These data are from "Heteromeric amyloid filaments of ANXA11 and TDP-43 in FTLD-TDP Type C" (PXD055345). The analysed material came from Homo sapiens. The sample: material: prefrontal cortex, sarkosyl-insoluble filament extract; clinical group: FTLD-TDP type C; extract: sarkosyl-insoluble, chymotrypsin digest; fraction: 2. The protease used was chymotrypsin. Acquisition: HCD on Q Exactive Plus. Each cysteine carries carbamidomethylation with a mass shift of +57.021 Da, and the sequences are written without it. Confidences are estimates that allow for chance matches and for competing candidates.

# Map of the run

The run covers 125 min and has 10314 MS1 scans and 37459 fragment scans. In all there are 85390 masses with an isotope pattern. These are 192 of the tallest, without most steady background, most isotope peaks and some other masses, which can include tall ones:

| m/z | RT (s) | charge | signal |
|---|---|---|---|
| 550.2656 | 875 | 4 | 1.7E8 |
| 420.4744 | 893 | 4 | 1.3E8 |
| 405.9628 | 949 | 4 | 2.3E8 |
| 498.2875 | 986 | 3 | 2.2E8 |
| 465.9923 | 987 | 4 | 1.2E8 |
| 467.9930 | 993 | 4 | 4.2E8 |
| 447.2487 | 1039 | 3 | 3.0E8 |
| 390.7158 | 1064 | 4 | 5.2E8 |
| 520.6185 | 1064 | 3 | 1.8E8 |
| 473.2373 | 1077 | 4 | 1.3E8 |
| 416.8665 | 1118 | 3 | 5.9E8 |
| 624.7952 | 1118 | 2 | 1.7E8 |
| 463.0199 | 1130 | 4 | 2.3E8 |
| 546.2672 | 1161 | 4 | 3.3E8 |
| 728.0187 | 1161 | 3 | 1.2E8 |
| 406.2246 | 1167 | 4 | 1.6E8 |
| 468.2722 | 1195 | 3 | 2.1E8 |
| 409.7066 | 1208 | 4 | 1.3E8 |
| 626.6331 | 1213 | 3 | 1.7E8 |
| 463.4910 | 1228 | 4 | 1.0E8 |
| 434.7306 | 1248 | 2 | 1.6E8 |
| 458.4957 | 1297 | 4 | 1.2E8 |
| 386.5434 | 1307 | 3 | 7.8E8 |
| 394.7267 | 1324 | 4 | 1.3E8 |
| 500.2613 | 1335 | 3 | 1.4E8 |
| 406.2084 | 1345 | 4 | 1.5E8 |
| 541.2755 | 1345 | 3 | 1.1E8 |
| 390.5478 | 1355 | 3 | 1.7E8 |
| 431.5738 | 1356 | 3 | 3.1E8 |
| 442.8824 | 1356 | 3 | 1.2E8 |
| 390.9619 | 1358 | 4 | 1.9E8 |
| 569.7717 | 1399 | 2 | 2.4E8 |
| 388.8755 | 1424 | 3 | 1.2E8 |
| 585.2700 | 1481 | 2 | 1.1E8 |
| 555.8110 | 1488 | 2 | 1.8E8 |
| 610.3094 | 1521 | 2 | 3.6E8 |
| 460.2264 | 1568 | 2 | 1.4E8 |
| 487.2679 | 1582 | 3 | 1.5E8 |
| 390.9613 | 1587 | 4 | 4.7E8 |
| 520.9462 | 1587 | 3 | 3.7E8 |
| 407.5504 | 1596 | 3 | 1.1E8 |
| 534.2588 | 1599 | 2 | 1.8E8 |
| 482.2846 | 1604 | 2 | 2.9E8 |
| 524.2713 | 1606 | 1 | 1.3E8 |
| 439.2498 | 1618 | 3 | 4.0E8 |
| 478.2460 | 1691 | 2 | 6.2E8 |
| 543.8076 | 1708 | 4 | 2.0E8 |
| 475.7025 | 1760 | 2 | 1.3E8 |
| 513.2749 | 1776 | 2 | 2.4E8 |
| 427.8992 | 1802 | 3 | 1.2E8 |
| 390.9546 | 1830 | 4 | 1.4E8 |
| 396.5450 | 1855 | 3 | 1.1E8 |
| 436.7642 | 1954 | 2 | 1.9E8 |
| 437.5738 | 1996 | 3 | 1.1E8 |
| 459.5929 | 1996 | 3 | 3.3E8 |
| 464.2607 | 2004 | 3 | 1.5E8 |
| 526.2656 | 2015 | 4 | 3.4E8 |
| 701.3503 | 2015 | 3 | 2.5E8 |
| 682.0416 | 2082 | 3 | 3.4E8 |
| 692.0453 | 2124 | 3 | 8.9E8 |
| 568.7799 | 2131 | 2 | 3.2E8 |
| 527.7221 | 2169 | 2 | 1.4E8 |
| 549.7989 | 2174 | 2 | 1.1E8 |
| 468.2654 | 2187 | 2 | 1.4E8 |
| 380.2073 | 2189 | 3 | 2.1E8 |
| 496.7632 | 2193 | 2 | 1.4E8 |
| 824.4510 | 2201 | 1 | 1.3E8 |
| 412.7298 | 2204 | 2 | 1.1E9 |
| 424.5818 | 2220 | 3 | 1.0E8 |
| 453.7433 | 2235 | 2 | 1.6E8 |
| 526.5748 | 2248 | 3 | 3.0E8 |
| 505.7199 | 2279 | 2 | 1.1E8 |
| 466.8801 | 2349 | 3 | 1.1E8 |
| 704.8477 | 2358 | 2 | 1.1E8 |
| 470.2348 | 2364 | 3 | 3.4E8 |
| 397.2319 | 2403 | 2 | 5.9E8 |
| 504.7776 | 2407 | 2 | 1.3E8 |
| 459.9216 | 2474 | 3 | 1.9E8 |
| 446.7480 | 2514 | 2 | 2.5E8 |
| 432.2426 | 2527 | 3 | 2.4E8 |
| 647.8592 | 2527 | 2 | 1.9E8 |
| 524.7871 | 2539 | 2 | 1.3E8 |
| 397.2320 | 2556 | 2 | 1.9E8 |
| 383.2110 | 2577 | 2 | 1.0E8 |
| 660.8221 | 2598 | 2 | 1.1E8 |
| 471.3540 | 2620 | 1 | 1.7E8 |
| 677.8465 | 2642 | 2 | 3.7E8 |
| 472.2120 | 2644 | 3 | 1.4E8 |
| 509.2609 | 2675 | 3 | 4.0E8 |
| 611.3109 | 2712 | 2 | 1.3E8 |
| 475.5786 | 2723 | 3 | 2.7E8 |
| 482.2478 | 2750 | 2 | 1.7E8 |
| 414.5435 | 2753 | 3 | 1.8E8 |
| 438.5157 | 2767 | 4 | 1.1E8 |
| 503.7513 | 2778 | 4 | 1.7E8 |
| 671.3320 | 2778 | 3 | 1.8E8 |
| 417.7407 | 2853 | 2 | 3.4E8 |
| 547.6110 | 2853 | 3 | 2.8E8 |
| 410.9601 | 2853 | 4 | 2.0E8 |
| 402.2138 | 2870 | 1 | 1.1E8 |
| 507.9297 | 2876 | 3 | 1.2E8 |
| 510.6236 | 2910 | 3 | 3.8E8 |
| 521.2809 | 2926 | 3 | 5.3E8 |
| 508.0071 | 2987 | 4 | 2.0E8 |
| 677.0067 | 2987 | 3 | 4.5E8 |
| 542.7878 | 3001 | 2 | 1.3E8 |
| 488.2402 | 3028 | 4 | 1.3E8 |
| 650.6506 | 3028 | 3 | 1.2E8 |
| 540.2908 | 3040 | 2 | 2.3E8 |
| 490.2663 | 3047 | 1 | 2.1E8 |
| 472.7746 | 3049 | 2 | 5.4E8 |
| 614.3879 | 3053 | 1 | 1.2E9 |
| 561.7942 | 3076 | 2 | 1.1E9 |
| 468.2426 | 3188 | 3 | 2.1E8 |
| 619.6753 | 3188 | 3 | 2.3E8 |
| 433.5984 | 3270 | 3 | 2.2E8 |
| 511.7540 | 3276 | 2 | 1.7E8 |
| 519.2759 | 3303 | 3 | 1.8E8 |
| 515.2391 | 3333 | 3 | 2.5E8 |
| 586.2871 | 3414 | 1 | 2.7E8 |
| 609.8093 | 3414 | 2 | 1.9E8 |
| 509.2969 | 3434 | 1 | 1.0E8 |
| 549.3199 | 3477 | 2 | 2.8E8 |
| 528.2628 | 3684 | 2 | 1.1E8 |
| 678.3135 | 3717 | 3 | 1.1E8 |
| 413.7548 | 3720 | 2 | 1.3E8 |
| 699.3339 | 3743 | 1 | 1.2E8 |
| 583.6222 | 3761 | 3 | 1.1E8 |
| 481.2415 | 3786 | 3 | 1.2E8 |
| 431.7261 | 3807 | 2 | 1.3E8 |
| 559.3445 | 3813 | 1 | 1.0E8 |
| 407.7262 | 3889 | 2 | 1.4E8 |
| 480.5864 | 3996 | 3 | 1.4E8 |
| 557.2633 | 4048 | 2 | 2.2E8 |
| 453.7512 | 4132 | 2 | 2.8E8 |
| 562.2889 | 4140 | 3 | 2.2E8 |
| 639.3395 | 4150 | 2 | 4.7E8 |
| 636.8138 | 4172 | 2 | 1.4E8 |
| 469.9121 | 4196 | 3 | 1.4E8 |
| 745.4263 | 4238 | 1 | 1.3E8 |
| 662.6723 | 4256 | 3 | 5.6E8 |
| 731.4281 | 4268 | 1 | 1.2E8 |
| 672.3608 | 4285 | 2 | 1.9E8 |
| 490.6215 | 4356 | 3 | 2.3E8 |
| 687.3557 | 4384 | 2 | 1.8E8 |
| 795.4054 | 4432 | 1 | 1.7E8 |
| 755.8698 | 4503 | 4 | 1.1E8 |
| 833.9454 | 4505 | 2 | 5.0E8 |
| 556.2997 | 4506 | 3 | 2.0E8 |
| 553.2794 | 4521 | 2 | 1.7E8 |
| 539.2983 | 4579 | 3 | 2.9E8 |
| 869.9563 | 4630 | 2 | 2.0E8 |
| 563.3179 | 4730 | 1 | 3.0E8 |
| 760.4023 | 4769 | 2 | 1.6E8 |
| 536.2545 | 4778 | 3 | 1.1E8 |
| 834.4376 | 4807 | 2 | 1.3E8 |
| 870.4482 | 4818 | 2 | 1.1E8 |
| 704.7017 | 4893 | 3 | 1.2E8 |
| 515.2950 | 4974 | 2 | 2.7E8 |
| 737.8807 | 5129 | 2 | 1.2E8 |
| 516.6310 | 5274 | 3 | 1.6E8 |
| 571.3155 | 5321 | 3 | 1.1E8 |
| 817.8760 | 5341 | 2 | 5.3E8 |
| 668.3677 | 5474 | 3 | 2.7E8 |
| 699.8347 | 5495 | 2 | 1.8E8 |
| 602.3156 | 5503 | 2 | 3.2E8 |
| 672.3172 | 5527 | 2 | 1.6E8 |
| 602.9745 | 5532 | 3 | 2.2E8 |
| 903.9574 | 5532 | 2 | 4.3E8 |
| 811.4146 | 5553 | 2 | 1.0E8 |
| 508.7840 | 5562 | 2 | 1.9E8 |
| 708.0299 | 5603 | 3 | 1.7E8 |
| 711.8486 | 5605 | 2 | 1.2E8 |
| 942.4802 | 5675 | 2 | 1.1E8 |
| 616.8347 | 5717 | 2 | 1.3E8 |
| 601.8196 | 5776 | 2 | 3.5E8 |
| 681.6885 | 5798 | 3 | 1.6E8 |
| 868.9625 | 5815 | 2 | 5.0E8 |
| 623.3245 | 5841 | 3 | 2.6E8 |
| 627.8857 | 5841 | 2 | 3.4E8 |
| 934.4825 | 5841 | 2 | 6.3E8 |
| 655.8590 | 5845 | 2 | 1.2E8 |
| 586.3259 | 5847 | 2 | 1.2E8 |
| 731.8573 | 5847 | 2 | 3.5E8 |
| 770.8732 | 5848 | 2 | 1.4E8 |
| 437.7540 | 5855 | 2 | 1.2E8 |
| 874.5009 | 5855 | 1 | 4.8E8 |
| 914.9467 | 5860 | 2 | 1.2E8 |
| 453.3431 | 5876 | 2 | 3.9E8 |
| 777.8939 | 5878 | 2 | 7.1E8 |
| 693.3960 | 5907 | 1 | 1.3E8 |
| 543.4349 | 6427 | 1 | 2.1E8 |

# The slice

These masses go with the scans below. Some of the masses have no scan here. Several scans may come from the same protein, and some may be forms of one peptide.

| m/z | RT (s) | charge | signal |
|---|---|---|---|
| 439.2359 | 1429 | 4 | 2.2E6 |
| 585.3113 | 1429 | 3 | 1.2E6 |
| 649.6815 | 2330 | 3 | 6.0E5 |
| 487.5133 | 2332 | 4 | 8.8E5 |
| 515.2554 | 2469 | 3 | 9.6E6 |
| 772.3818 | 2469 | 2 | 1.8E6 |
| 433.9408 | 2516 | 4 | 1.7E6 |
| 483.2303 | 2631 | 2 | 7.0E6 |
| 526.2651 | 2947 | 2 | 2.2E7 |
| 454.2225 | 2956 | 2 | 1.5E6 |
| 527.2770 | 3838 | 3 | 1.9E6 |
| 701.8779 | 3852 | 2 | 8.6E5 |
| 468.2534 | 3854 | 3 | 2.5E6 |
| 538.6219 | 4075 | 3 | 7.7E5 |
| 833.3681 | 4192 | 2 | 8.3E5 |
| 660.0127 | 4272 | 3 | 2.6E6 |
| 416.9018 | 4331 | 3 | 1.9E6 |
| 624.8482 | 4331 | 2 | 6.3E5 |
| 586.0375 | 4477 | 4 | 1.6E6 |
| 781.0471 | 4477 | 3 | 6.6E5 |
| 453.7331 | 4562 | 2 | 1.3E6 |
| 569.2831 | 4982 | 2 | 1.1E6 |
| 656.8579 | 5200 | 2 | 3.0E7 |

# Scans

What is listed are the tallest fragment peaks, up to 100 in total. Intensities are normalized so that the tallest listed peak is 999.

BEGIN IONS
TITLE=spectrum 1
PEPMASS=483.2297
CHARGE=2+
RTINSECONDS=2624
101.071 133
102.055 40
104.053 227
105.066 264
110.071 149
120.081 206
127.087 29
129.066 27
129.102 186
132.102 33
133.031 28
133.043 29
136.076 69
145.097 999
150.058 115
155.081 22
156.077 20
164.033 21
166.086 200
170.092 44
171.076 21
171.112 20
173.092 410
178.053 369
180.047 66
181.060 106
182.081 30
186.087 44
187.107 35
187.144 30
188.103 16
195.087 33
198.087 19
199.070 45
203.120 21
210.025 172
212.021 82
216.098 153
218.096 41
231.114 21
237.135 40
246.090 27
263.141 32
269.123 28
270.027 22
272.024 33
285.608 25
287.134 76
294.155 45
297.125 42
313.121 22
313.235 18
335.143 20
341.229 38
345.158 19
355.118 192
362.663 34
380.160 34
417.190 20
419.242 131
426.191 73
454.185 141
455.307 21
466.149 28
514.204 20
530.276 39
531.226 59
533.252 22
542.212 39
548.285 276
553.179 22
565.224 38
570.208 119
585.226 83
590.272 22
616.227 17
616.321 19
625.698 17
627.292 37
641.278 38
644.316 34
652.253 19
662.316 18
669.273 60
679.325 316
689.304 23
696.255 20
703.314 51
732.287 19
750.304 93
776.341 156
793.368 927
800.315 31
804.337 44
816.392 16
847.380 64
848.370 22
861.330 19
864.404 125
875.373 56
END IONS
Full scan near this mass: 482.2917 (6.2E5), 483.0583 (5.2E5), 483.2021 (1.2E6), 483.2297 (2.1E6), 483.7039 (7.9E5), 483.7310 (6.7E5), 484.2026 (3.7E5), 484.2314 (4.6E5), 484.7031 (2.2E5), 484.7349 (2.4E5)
Match: TANMERIM - almost certain
Protein: Heat shock protein HSP 90-alpha (HSP90AA1, P07900) (or a close relative)
Ions assigned:
- 150.058: y1
- 263.141: y2
- 419.242: y3
- 548.285: y4
- 679.325: y5
- 793.368: y6
- 864.404: y7
- 173.092: b2
- 287.134: b3
- 703.314: b6
- 530.276: y4-H2O
- 776.341: y6-NH3
- 847.380: y7-NH3
- 155.081: b2-H2O
- 269.123: b3-H2O
- 145.097: a2
- 186.087: AN internal
- 218.096: NM-CO internal
- 246.090: NM internal
- 417.190: MER internal
- 102.055: E immonium
- 104.053: M immonium

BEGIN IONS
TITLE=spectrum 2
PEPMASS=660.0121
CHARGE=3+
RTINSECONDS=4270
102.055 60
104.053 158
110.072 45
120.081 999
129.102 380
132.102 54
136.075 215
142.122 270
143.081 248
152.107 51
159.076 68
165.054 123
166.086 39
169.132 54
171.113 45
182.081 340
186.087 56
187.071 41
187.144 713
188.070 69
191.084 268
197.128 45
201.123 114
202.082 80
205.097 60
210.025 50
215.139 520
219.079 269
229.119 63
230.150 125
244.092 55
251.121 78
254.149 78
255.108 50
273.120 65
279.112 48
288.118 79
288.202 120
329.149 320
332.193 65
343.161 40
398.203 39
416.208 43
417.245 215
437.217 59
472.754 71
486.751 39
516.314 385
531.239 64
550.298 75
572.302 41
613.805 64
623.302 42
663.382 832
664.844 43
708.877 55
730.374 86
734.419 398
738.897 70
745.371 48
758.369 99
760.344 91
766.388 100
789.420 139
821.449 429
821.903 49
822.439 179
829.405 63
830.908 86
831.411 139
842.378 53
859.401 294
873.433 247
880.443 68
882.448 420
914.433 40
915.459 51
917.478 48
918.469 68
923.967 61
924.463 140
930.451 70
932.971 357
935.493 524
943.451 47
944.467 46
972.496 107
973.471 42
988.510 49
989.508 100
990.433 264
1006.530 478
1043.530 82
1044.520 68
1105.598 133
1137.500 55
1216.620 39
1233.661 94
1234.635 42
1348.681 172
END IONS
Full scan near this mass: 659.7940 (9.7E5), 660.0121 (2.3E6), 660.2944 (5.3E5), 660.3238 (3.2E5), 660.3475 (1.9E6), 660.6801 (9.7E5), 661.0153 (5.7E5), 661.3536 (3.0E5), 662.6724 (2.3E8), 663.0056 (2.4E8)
Match: ITGETKDQVANSAFVERL - almost certain
Protein: Heat shock protein HSP 90-alpha (HSP90AA1, P07900)
Ions assigned:
- 132.102: y1
- 288.202: y2
- 417.245: y3
- 516.314: y4
- 663.382: y5
- 332.193: y5++
- 734.419: y6
- 821.449: y7
- 935.493: y8
- 1006.530: y9
- 1105.598: y10
- 1233.661: y11
- 1348.681: y12
- 738.897: y13++
- 789.420: y14++
- 882.448: y16++
- 932.971: y17++
- 215.139: b2
- 745.371: b7
- 873.433: b8
- 437.217: b8++
- 972.496: b9
- 486.751: b9++
- 1043.530: b10
- 923.967: b17++
- 917.478: y8-H2O
- 918.469: y8-NH3
- 988.510: y9-H2O
- 989.508: y9-NH3
- 1216.620: y11-NH3
- 730.374: y13-NH3++
- 924.463: y17-NH3++
- 197.128: b2-H2O
- 254.149: b3-H2O
- 613.805: b12-H2O++
- 915.459: b17-NH3++
- 187.144: a2
- 159.076: TG internal
- 171.113: VA internal
- 186.087: AN internal
- 187.071: GE internal
- 201.123: VE-CO internal
- 202.082: NS internal
- 229.119: VE internal
- 230.150: TK internal
- 244.092: DQ internal
- 255.108: ANS-H2O internal
- 273.120: ANS internal
- 288.118: TGE internal
- 343.161: DQV internal
- 102.055: E immonium
- 120.081: F immonium

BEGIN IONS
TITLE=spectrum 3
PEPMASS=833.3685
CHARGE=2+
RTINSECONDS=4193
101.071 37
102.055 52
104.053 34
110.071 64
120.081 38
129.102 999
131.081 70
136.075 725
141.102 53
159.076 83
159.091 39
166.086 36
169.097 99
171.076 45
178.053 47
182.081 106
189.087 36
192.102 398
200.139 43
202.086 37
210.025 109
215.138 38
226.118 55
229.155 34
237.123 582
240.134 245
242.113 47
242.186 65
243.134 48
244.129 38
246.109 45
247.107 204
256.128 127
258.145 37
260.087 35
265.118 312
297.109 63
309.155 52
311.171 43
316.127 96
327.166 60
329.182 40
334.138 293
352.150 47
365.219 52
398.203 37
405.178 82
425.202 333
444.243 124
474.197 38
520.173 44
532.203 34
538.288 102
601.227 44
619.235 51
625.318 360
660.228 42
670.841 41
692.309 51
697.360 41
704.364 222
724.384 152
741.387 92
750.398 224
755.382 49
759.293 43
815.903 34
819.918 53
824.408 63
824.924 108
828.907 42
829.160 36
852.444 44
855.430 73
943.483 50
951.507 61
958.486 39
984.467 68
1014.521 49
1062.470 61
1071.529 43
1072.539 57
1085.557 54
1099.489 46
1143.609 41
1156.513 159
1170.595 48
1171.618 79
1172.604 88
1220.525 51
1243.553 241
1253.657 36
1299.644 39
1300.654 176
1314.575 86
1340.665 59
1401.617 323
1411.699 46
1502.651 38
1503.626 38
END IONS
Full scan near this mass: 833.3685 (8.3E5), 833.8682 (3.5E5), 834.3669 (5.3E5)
Match: YTSASGDEMVSLKDY - almost certain
Protein: Heat shock protein HSP 90-alpha (HSP90AA1, P07900)
Ions assigned:
- 182.081: y1
- 297.109: y2
- 425.202: y3
- 538.288: y4
- 625.318: y5
- 724.384: y6
- 855.430: y7
- 984.467: y8
- 1099.489: y9
- 1156.513: y10
- 1243.553: y11
- 1314.575: y12
- 1401.617: y13
- 1502.651: y14
- 265.118: b2
- 352.150: b3
- 692.309: y13-H2O++
- 247.107: b2-H2O
- 334.138: b3-H2O
- 405.178: b4-H2O
- 237.123: a2
- 131.081: SA-CO internal
- 159.076: SA internal
- 171.076: TS-H2O internal
- 189.087: TS internal
- 242.186: LK internal
- 244.129: KD internal
- 246.109: SAS internal
- 260.087: SGD internal
- 444.243: SLKD internal
- 102.055: E immonium
- 104.053: M immonium
- 136.075: Y immonium

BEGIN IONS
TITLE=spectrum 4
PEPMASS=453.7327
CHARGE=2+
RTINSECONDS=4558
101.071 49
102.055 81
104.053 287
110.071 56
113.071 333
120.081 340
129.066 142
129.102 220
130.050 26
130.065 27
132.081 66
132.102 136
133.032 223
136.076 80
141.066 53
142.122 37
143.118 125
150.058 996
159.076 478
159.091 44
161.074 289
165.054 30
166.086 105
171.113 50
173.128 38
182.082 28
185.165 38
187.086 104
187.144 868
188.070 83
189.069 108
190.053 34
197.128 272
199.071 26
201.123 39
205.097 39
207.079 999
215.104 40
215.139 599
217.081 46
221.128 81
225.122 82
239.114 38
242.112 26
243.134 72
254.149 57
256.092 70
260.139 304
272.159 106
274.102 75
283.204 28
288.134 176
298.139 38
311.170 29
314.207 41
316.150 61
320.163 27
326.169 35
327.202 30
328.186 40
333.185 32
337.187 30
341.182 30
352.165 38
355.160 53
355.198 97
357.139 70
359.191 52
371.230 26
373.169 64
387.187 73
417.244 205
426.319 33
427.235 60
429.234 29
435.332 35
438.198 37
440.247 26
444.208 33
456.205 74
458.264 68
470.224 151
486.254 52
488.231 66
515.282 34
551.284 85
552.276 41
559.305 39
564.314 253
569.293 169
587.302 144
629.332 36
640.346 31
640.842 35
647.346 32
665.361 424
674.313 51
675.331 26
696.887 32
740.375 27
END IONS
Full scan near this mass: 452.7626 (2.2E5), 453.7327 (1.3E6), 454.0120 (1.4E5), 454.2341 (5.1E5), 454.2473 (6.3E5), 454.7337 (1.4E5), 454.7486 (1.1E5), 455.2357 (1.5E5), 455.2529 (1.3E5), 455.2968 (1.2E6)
Match: TIVDTGIGM - about even; alternatively TLVDTGIGM - about even
Protein: Heat shock protein HSP 90-alpha (HSP90AA1, P07900) (or a close relative)
Ions assigned under the best match:
- 150.058: y1
- 207.079: y2
- 320.163: y3
- 215.139: b2
- 314.207: b3
- 429.234: b4
- 587.302: b6
- 189.069: y2-H2O
- 674.313: y7-H2O
- 197.128: b2-H2O
- 569.293: b6-H2O
- 187.144: a2
- 559.305: a6
- 254.149: TGI-H2O internal
- 256.092: DTG-H2O internal
- 272.159: TGI internal
- 274.102: DTG internal
- 298.139: VDT-H2O internal
- 316.150: VDT internal
- 328.186: IVD internal
- 373.169: VDTG internal
- 387.187: DTGI internal
- 104.053: M immonium

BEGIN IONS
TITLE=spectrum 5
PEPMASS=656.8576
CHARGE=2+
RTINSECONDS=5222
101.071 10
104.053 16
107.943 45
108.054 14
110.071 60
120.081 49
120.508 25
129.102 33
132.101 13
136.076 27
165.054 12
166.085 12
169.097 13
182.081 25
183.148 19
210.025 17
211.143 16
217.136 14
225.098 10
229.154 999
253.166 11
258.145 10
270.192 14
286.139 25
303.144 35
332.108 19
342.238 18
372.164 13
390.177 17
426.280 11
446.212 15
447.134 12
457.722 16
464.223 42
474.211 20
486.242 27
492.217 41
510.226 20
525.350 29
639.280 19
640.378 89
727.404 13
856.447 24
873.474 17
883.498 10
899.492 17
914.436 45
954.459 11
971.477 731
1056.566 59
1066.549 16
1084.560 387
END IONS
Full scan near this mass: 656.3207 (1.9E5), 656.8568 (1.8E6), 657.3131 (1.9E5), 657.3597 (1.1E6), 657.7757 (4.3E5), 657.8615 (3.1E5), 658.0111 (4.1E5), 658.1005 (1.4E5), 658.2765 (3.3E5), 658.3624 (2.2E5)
Match: IRGVVDSEDLPL - about even; alternatively IRGVVDSEDIPL - about even
Protein: Heat shock protein HSP 90-alpha (HSP90AA1, P07900) (or a close relative)
Ions assigned under the best match:
- 132.101: y1
- 229.154: y2
- 342.238: y3
- 270.192: b2
- 426.280: b4
- 525.350: b5
- 640.378: b6
- 727.404: b7
- 856.447: b8
- 971.477: b9
- 486.242: b9++
- 1084.560: b10
- 211.143: y2-H2O
- 253.166: b2-NH3
- 954.459: b9-NH3
- 1066.549: b10-H2O
- 1056.566: a10
- 332.108: DSE internal
- 447.134: DSED internal

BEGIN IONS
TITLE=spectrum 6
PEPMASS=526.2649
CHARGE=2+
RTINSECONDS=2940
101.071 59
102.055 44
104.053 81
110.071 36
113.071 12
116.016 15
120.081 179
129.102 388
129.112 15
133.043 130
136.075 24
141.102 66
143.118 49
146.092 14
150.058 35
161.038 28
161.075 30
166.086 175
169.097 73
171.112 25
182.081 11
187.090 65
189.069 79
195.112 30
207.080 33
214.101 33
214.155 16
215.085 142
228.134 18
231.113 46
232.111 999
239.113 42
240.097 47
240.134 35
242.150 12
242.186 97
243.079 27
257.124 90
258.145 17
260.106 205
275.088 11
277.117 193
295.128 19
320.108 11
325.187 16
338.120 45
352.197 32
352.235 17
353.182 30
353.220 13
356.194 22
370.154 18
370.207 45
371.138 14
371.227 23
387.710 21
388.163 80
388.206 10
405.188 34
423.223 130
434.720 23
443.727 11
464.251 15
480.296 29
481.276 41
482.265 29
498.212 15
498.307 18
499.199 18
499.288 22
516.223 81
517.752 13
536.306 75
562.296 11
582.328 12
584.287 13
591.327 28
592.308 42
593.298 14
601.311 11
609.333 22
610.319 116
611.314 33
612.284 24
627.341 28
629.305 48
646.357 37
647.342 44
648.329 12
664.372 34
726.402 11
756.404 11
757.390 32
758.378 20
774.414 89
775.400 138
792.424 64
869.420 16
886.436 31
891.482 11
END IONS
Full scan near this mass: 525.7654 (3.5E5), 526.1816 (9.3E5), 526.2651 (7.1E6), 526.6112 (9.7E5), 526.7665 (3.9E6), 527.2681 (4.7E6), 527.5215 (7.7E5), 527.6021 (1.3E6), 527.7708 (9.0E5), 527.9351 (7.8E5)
Match: CVQQLKEF - almost certain
Protein: Heat shock protein HSP 90-alpha (HSP90AA1, P07900) (or a close relative)
Ions assigned:
- 166.086: y1
- 295.128: y2
- 423.223: y3
- 536.306: y4
- 664.372: y5
- 792.424: y6
- 891.482: y7
- 260.106: b2
- 388.163: b3
- 516.223: b4
- 629.305: b5
- 757.390: b6
- 886.436: b7
- 443.727: b7++
- 277.117: y2-H2O
- 646.357: y5-H2O
- 647.342: y5-NH3
- 774.414: y6-H2O
- 775.400: y6-NH3
- 387.710: y6-H2O++
- 388.206: y6-NH3++
- 370.154: b3-H2O
- 371.138: b3-NH3
- 498.212: b4-H2O
- 499.199: b4-NH3
- 612.284: b5-NH3
- 869.420: b7-NH3
- 434.720: b7-H2O++
- 133.043: a1
- 232.111: a2
- 601.311: a5
- 517.752: prec-NH3++
- 214.155: QL-CO internal
- 228.134: VQ internal
- 240.134: KE-H2O internal
- 242.150: QL internal
- 242.186: LK internal
- 257.124: QQ internal
- 258.145: KE internal
- 353.220: LKE-H2O internal
- 356.194: VQQ internal
- 370.207: QQL internal
- 371.227: LKE internal
- 499.288: QLKE internal
- 101.071: Q immonium
- 102.055: E immonium
- 120.081: F immonium

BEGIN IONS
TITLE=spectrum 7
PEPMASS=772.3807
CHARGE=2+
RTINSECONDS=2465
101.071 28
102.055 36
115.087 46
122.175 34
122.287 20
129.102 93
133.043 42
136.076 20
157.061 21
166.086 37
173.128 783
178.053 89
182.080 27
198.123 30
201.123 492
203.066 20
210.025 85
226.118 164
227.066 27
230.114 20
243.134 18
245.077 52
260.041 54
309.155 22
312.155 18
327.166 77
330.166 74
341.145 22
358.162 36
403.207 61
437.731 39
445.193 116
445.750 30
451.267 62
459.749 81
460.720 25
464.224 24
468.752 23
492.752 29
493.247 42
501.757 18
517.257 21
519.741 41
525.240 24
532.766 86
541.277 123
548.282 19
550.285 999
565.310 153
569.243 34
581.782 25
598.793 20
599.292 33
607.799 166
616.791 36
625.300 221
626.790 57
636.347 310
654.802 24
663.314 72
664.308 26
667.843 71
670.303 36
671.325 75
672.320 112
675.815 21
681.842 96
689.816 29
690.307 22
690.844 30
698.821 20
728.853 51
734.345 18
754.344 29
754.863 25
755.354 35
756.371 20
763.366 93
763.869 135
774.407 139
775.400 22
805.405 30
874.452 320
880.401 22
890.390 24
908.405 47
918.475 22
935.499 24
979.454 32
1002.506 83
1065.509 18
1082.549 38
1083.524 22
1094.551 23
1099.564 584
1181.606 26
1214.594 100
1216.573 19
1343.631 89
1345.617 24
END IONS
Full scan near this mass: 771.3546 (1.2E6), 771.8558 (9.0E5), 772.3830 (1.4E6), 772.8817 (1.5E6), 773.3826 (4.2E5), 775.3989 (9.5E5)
Match: SLEDPQTHANRIY - almost certain
Protein: Heat shock protein HSP 90-alpha (HSP90AA1, P07900)
Ions assigned:
- 182.080: y1
- 451.267: y3
- 565.310: y4
- 636.347: y5
- 874.452: y7
- 437.731: y7++
- 1002.506: y8
- 501.757: y8++
- 1099.564: y9
- 550.285: y9++
- 1214.594: y10
- 607.799: y10++
- 1343.631: y11
- 672.320: y11++
- 201.123: b2
- 330.166: b3
- 445.193: b4
- 670.303: b6
- 908.405: b8
- 979.454: b9
- 625.300: b11++
- 681.842: b12++
- 548.282: y4-NH3
- 756.371: y6-NH3
- 492.752: y8-H2O++
- 493.247: y8-NH3++
- 541.277: y9-H2O++
- 598.793: y10-H2O++
- 599.292: y10-NH3++
- 663.314: y11-H2O++
- 312.155: b3-H2O
- 616.791: b11-NH3++
- 173.128: a2
- 763.366: prec-H2O++
- 763.869: prec-NH3++
- 198.123: PQ-CO internal
- 226.118: PQ internal
- 227.066: ED-H2O internal
- 230.114: QT internal
- 243.134: LE internal
- 245.077: ED internal
- 309.155: PQT-H2O internal
- 327.166: PQT internal
- 341.145: DPQ internal
- 358.162: LED internal
- 464.224: PQTH internal
- 101.071: Q immonium
- 102.055: E immonium
- 136.076: Y immonium

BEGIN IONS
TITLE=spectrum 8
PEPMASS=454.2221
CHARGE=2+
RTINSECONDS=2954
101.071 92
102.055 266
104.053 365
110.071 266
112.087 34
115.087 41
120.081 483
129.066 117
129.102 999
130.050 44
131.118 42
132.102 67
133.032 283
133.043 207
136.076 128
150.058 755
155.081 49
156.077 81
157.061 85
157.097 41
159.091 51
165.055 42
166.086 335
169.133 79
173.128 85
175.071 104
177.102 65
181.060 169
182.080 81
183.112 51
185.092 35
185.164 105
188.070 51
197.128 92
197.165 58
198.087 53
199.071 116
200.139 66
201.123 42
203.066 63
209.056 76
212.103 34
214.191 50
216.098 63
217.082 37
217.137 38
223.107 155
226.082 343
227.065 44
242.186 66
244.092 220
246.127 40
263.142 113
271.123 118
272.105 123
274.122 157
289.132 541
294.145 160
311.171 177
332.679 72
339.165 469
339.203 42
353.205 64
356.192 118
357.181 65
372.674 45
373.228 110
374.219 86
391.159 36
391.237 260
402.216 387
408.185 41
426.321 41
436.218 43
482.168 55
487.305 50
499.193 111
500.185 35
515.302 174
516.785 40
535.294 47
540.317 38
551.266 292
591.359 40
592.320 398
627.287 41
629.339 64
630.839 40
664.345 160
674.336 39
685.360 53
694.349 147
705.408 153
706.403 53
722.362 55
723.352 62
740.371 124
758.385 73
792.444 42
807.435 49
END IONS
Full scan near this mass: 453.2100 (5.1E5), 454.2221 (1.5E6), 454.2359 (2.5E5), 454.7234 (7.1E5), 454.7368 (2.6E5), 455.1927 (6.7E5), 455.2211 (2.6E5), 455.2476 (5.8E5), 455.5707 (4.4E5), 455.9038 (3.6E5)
Match: ENLCKIM - about even; alternatively ENLCKLM - about even
Protein: Heat shock protein HSP 90-alpha (HSP90AA1, P07900) (or a close relative)
Ions assigned under the best match:
- 150.058: y1
- 263.142: y2
- 391.237: y3
- 551.266: y4
- 664.345: y5
- 332.679: y5++
- 244.092: b2
- 357.181: b3
- 758.385: b6
- 373.228: y3-H2O
- 226.082: b2-H2O
- 227.065: b2-NH3
- 339.165: b3-H2O
- 499.193: b4-H2O
- 500.185: b4-NH3
- 627.287: b5-H2O
- 740.371: b6-H2O
- 102.055: a1
- 216.098: a2
- 402.216: LCK internal
- 515.302: LCKI internal
- 104.053: M immonium
- 133.043: C(cam) immonium

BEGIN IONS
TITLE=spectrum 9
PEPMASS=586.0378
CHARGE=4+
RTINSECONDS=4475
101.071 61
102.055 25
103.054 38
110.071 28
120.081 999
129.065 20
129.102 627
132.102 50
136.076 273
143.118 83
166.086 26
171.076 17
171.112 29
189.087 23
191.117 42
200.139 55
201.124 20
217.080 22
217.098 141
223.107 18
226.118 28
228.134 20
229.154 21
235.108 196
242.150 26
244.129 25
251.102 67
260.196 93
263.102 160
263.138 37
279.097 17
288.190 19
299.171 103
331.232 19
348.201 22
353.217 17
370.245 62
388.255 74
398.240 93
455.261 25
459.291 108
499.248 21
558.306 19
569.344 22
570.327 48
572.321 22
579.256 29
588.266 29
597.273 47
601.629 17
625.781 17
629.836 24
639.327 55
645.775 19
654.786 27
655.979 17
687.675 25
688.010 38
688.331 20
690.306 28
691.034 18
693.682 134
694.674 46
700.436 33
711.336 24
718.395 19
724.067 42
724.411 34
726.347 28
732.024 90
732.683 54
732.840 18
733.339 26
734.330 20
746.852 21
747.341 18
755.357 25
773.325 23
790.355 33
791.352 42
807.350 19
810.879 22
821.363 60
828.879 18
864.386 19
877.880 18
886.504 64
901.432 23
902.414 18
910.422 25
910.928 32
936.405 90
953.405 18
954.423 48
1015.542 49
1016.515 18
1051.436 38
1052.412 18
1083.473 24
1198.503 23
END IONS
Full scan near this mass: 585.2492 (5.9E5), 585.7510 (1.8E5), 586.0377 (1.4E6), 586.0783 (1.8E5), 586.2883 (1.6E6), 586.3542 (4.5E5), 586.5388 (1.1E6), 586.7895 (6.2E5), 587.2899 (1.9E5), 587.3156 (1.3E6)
Match: FDYSGRDLEDKEGEIQAGAKL - almost certain
Protein: Cytoplasmic dynein 1 intermediate chain 2 (DYNC1I2, Q13409)
Ions assigned:
- 132.102: y1
- 260.196: y2
- 331.232: y3
- 388.255: y4
- 459.291: y5
- 700.436: y7
- 886.504: y9
- 1015.542: y10
- 572.321: y11++
- 629.836: y12++
- 639.327: y18+++
- 693.682: y19+++
- 732.024: y20+++
- 263.102: b2
- 954.423: b8
- 1083.473: b9
- 1198.503: b10
- 821.363: b14++
- 370.245: y4-H2O
- 570.327: y6-NH3
- 654.786: b11-H2O++
- 235.108: a2
- 129.065: AG internal
- 200.139: AK internal
- 223.107: YS-CO internal
- 242.150: IQ internal
- 244.129: DK internal
- 251.102: YS internal
- 279.097: DY internal
- 101.071: Q immonium
- 102.055: E immonium
- 120.081: F immonium
- 136.076: Y immonium

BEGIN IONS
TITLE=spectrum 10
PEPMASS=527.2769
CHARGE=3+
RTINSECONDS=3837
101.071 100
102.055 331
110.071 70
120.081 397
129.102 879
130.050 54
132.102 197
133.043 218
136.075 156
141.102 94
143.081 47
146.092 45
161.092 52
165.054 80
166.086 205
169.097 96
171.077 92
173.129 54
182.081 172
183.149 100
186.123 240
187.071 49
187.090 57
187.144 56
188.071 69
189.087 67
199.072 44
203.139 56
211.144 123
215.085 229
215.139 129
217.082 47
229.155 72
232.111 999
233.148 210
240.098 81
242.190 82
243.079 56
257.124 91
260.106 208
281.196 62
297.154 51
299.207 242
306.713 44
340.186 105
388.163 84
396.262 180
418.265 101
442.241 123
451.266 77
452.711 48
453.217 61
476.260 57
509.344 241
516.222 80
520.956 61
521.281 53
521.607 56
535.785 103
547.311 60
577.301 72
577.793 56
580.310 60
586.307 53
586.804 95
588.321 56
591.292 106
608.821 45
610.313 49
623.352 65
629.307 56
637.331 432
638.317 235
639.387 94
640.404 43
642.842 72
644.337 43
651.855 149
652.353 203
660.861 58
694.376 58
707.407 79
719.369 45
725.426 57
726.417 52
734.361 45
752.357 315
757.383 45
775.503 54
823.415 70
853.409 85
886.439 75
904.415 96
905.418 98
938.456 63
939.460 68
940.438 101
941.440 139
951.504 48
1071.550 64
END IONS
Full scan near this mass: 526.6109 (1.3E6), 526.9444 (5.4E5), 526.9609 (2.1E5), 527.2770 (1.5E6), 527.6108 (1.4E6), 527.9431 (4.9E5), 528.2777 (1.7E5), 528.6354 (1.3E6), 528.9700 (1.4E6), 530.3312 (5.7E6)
Compared with scan 6, this peptide measures about 528.29 Da heavier. Recurring here: that scan's b2, b3, b4, b5 and b7. Moved by the same mass: that scan's y1 to 694.376 (y6 here), y2 to 823.415 (y7 here), y3 to 951.504 (y8 here).
Match: CVQQLKEFEGKTL - almost certain
Protein: Heat shock protein HSP 90-alpha (HSP90AA1, P07900) (or a close relative)
Ions assigned:
- 132.102: y1
- 233.148: y2
- 418.265: y4
- 547.311: y5
- 694.376: y6
- 823.415: y7
- 951.504: y8
- 476.260: y8++
- 660.861: y11++
- 260.106: b2
- 388.163: b3
- 516.222: b4
- 629.307: b5
- 886.439: b7
- 215.139: y2-H2O
- 588.321: y10-NH3++
- 651.855: y11-H2O++
- 652.353: y11-NH3++
- 133.043: a1
- 232.111: a2
- 101.071: Q immonium
- 102.055: E immonium
- 120.081: F immonium

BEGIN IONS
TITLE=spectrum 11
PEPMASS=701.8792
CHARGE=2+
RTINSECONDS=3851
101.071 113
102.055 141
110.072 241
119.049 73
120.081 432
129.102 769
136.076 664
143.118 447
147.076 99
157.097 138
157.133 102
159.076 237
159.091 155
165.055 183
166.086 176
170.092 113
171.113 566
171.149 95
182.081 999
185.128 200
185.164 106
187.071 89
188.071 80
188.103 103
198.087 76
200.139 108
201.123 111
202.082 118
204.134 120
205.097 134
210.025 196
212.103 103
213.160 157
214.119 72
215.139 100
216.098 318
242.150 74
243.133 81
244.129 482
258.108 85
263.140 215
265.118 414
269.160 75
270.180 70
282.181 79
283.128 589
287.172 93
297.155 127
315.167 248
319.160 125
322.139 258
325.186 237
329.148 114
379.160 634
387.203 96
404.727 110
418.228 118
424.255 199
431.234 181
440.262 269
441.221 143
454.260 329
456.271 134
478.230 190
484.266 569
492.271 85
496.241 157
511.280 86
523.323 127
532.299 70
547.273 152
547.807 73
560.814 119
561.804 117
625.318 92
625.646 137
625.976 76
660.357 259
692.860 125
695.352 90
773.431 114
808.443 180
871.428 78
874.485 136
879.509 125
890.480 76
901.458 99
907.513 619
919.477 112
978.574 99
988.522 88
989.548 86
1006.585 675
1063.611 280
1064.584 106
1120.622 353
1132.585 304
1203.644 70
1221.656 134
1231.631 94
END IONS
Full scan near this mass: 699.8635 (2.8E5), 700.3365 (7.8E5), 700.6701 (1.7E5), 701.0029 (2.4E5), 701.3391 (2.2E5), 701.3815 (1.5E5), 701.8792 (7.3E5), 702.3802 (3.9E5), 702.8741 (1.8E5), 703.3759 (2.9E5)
Match: AKFHPNLVVGGTY - almost certain
Protein: Cytoplasmic dynein 1 intermediate chain 2 (DYNC1I2, Q13409)
Ions assigned:
- 182.081: y1
- 283.128: y2
- 496.241: y5
- 919.477: y9
- 200.139: b2
- 484.266: b4
- 695.352: b6
- 808.443: b7
- 404.727: b7++
- 907.513: b8
- 454.260: b8++
- 1006.585: b9
- 1063.611: b10
- 532.299: b10++
- 1120.622: b11
- 560.814: b11++
- 265.118: y2-H2O
- 322.139: y3-H2O
- 379.160: y4-H2O
- 478.230: y5-H2O
- 890.480: b8-NH3
- 989.548: b9-NH3
- 456.271: a4
- 129.102: VG-CO internal
- 157.097: VG internal
- 159.076: GT internal
- 185.164: LV-CO internal
- 198.087: GGT-H2O internal
- 212.103: PN internal
- 213.160: LV internal
- 214.119: VGG internal
- 216.098: GGT internal
- 315.167: VGGT internal
- 325.186: PNL internal
- 424.255: PNLV internal
- 523.323: PNLVV internal
- 110.072: H immonium
- 120.081: F immonium
- 136.076: Y immonium

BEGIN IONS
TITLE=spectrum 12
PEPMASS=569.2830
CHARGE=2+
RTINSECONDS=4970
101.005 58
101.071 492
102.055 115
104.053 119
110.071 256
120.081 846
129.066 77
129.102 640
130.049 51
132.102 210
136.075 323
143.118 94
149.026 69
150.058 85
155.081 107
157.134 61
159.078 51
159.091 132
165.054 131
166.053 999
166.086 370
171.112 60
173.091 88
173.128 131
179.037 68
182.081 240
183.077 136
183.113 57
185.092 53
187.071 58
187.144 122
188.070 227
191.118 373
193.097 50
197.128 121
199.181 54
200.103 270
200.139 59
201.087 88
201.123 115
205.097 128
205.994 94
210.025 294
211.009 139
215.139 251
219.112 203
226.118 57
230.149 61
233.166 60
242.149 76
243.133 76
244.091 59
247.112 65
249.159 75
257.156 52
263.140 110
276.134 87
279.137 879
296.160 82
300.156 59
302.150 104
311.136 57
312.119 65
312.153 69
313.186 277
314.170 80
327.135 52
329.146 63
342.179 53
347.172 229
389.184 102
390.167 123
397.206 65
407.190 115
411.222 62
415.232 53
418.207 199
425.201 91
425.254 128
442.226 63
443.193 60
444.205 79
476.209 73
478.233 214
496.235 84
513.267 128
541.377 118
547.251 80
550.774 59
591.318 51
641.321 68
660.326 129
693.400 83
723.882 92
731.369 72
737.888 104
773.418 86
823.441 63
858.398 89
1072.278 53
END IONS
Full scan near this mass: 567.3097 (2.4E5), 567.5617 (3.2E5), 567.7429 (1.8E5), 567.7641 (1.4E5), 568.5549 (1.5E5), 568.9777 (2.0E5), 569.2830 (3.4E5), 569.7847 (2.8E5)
Match: AFQAEIAQLM[Oxidation] - almost certain
Protein: Heat shock protein HSP 90-alpha (HSP90AA1, P07900) (or a close relative)
Ions assigned:
- 166.053: y1
- 279.137: y2
- 407.190: y3
- 478.233: y4
- 591.318: y5
- 219.112: b2
- 347.172: b3
- 418.207: b4
- 547.251: b5
- 660.326: b6
- 731.369: b7
- 215.139: y2-CH4SO
- 389.184: y3-H2O
- 390.167: y3-NH3
- 191.118: a2
- 296.160: AEI-H2O internal
- 311.136: QAE-H2O internal
- 313.186: IAQ internal
- 314.170: AEI internal
- 329.146: QAE internal
- 442.226: QAEI internal
- 476.209: FQAE internal
- 101.071: Q immonium
- 102.055: E immonium
- 104.053: M immonium
- 120.081: F immonium

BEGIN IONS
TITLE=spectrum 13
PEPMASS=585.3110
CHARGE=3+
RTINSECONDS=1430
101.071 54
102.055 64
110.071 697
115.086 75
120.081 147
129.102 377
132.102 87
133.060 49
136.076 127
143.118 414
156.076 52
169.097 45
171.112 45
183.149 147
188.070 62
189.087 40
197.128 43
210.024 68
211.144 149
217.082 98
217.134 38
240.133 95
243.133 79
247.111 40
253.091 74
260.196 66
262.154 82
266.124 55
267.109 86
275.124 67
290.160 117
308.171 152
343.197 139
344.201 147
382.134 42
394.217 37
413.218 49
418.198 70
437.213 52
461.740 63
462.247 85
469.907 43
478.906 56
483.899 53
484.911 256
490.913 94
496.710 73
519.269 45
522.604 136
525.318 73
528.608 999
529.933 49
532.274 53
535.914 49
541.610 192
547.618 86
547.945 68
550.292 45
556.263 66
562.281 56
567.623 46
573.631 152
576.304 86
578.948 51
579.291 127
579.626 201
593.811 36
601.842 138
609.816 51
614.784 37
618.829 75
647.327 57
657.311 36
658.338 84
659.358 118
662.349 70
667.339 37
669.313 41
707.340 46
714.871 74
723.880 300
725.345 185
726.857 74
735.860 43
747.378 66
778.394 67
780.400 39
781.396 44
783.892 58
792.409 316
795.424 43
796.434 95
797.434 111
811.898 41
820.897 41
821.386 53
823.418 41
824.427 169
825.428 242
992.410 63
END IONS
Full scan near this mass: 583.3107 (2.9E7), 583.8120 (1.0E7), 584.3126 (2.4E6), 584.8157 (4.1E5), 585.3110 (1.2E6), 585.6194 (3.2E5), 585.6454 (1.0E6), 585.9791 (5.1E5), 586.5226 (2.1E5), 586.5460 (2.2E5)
Match: GIHEDSQNRKKLSEL - highly likely
Protein: Heat shock protein HSP 90-alpha (HSP90AA1, P07900)
Ions assigned:
- 132.102: y1
- 601.842: y10++
- 659.358: y11++
- 723.880: y12++
- 792.409: y13++
- 528.608: y13+++
- 171.112: b2
- 308.171: b3
- 437.213: b4
- 243.133: y2-H2O
- 714.871: y12-H2O++
- 783.892: y13-NH3++
- 290.160: b3-H2O
- 143.118: a2
- 382.134: HED internal
- 101.071: Q immonium
- 102.055: E immonium
- 110.071: H immonium

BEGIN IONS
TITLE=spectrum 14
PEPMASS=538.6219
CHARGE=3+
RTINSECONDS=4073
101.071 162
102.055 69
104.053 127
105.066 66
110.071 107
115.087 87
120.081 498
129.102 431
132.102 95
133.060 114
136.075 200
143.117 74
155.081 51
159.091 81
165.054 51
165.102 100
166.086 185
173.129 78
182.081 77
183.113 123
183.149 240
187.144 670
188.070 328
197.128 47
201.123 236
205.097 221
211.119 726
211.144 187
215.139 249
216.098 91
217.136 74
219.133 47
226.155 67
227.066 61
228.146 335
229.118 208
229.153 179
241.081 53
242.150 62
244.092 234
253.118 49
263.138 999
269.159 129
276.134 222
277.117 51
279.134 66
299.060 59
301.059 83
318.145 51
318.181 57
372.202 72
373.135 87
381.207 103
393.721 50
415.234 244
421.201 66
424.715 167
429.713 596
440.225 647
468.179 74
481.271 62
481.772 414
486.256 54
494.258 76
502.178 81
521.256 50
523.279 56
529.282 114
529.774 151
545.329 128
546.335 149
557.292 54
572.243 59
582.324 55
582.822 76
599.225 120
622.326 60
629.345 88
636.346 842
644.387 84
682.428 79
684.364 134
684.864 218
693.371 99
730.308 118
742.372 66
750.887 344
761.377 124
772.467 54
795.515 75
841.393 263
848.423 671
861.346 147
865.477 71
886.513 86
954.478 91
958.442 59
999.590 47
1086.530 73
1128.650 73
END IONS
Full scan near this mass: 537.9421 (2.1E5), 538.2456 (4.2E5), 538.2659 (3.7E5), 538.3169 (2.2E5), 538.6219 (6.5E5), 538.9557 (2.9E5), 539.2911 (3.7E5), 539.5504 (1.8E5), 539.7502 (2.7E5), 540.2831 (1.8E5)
Match: IDQEELNKTKPIW - highly likely
Protein: Heat shock protein HSP 90-alpha (HSP90AA1, P07900) (or a close relative)
Ions assigned:
- 205.097: y1
- 318.181: y2
- 415.234: y3
- 772.467: y6
- 886.513: y7
- 999.590: y8
- 1128.650: y9
- 629.345: y10++
- 693.371: y11++
- 750.887: y12++
- 229.118: b2
- 684.364: y11-H2O++
- 684.864: y11-NH3++
- 742.372: y12-NH3++
- 201.123: a2
- 101.071: Q immonium
- 102.055: E immonium
- 159.091: W immonium

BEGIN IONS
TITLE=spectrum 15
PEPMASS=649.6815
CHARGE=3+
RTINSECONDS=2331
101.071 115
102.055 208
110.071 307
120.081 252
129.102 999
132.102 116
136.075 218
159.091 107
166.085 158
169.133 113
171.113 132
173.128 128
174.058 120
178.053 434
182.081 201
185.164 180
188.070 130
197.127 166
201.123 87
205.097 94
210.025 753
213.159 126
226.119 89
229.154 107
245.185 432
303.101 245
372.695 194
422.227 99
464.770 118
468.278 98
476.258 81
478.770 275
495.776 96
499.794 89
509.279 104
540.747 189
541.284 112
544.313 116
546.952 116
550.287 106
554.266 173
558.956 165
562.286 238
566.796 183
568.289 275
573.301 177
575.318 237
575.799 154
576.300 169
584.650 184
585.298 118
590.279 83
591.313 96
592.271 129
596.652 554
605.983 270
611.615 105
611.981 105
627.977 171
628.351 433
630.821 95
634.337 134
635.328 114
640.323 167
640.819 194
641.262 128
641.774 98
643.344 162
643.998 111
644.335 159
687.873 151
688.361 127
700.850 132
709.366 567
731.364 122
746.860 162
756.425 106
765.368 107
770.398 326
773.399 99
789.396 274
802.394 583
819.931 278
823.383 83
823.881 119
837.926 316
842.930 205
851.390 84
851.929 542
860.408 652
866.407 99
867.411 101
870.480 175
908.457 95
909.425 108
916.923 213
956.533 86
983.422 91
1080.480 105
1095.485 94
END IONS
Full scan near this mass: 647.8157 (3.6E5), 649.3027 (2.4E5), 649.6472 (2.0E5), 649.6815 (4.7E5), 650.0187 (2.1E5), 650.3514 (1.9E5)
Match: TVRTDTGEPM[Oxidation]GRGTKVIL - highly likely
Protein: Heat shock protein HSP 90-alpha (HSP90AA1, P07900)
Ions assigned:
- 132.102: y1
- 245.185: y2
- 544.313: y10++
- 687.873: y13++
- 201.123: b2
- 573.301: b5
- 731.364: b7
- 860.408: b8
- 802.394: b15++
- 851.929: b16++
- 842.930: b16-H2O++
- 173.128: a2
- 628.351: prec-CH4SO+++
- 102.055: E immonium

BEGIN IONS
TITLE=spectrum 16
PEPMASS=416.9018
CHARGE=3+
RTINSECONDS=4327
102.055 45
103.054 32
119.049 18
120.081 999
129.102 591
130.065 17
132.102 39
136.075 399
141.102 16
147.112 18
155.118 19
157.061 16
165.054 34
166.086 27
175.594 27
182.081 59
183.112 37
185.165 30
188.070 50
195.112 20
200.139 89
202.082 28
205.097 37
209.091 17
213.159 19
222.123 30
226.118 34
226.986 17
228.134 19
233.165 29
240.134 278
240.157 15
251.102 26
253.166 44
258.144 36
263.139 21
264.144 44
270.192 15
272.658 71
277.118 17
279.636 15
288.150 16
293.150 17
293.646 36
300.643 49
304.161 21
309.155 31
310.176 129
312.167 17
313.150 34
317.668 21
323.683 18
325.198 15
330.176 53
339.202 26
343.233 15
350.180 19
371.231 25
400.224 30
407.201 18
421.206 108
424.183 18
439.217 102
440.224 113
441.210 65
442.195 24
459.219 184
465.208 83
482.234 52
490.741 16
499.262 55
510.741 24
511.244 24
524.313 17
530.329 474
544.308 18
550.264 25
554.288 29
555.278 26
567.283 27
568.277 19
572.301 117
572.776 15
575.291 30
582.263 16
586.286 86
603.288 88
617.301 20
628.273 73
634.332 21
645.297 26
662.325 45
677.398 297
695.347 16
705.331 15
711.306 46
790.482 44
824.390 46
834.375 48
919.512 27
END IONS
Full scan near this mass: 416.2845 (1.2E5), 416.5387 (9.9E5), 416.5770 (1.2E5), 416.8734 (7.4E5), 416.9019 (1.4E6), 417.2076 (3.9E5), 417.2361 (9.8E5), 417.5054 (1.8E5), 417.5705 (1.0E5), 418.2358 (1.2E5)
Match: SNKEIFLREL - almost certain
Protein: Heat shock protein HSP 90-alpha (HSP90AA1, P07900) (or a close relative)
Ions assigned:
- 132.102: y1
- 530.329: y4
- 677.398: y5
- 339.202: y5++
- 790.482: y6
- 524.313: y8++
- 202.082: b2
- 330.176: b3
- 459.219: b4
- 572.301: b5
- 312.167: b3-H2O
- 313.150: b3-NH3
- 441.210: b4-H2O
- 442.195: b4-NH3
- 554.288: b5-H2O
- 555.278: b5-NH3
- 544.308: a5
- 371.231: KEI internal
- 102.055: E immonium
- 120.081: F immonium

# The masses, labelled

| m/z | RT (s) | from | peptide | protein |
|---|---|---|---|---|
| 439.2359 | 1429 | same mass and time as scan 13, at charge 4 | GIHEDSQNRKKLSEL | HSP90AA1 |
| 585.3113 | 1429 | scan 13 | GIHEDSQNRKKLSEL | HSP90AA1 |
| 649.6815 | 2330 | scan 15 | TVRTDTGEPM[Oxidation]GRGTKVIL | HSP90AA1 |
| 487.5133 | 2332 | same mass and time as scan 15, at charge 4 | TVRTDTGEPM[Oxidation]GRGTKVIL | HSP90AA1 |
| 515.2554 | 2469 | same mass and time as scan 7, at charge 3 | SLEDPQTHANRIY | HSP90AA1 |
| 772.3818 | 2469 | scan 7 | SLEDPQTHANRIY | HSP90AA1 |
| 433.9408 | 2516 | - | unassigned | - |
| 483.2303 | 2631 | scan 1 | TANMERIM | HSP90AA1 (or a close relative) |
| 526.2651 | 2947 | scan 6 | CVQQLKEF | HSP90AA1 (or a close relative) |
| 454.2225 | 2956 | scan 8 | ENLCKIM (I or L uncertain) | HSP90AA1 (or a close relative) |
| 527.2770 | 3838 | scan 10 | CVQQLKEFEGKTL | HSP90AA1 (or a close relative) |
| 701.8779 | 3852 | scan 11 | AKFHPNLVVGGTY | DYNC1I2 |
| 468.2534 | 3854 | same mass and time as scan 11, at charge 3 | AKFHPNLVVGGTY | DYNC1I2 |
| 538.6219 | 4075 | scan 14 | IDQEELNKTKPIW | HSP90AA1 (or a close relative) |
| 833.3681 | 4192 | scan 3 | YTSASGDEMVSLKDY | HSP90AA1 |
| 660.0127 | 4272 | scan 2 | ITGETKDQVANSAFVERL | HSP90AA1 |
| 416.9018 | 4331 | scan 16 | SNKEIFLREL | HSP90AA1 (or a close relative) |
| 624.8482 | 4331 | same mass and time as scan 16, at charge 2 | SNKEIFLREL | HSP90AA1 (or a close relative) |
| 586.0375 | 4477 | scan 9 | FDYSGRDLEDKEGEIQAGAKL | DYNC1I2 |
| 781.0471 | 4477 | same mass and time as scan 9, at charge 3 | FDYSGRDLEDKEGEIQAGAKL | DYNC1I2 |
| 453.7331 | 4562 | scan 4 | TIVDTGIGM (I or L uncertain) | HSP90AA1 (or a close relative) |
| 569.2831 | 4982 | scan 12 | AFQAEIAQLM[Oxidation] | HSP90AA1 (or a close relative) |
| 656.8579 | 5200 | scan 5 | IRGVVDSEDLPL (I or L uncertain) | HSP90AA1 (or a close relative) |

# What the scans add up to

- Scans 1, 2, 3, 4, 5, 6, 7, 8, 10, 12, 13, 14, 15 and 16: 14 peptides of Heat shock protein HSP 90-alpha (HSP90AA1, P07900). These scans cover residues 21-30, 39-48, 90-98, 171-188, 285-297, 385-396, 448-462, 466-480, 494-511, 529-541, 569-575, 607-614 and 677-689 of its 732 residues. 9 of the peptides could also come from a close relative.
- Scans 9 and 11: 2 peptides of Cytoplasmic dynein 1 intermediate chain 2 (DYNC1I2, Q13409). These scans cover residues 245-265 and 341-353 of its 638 residues.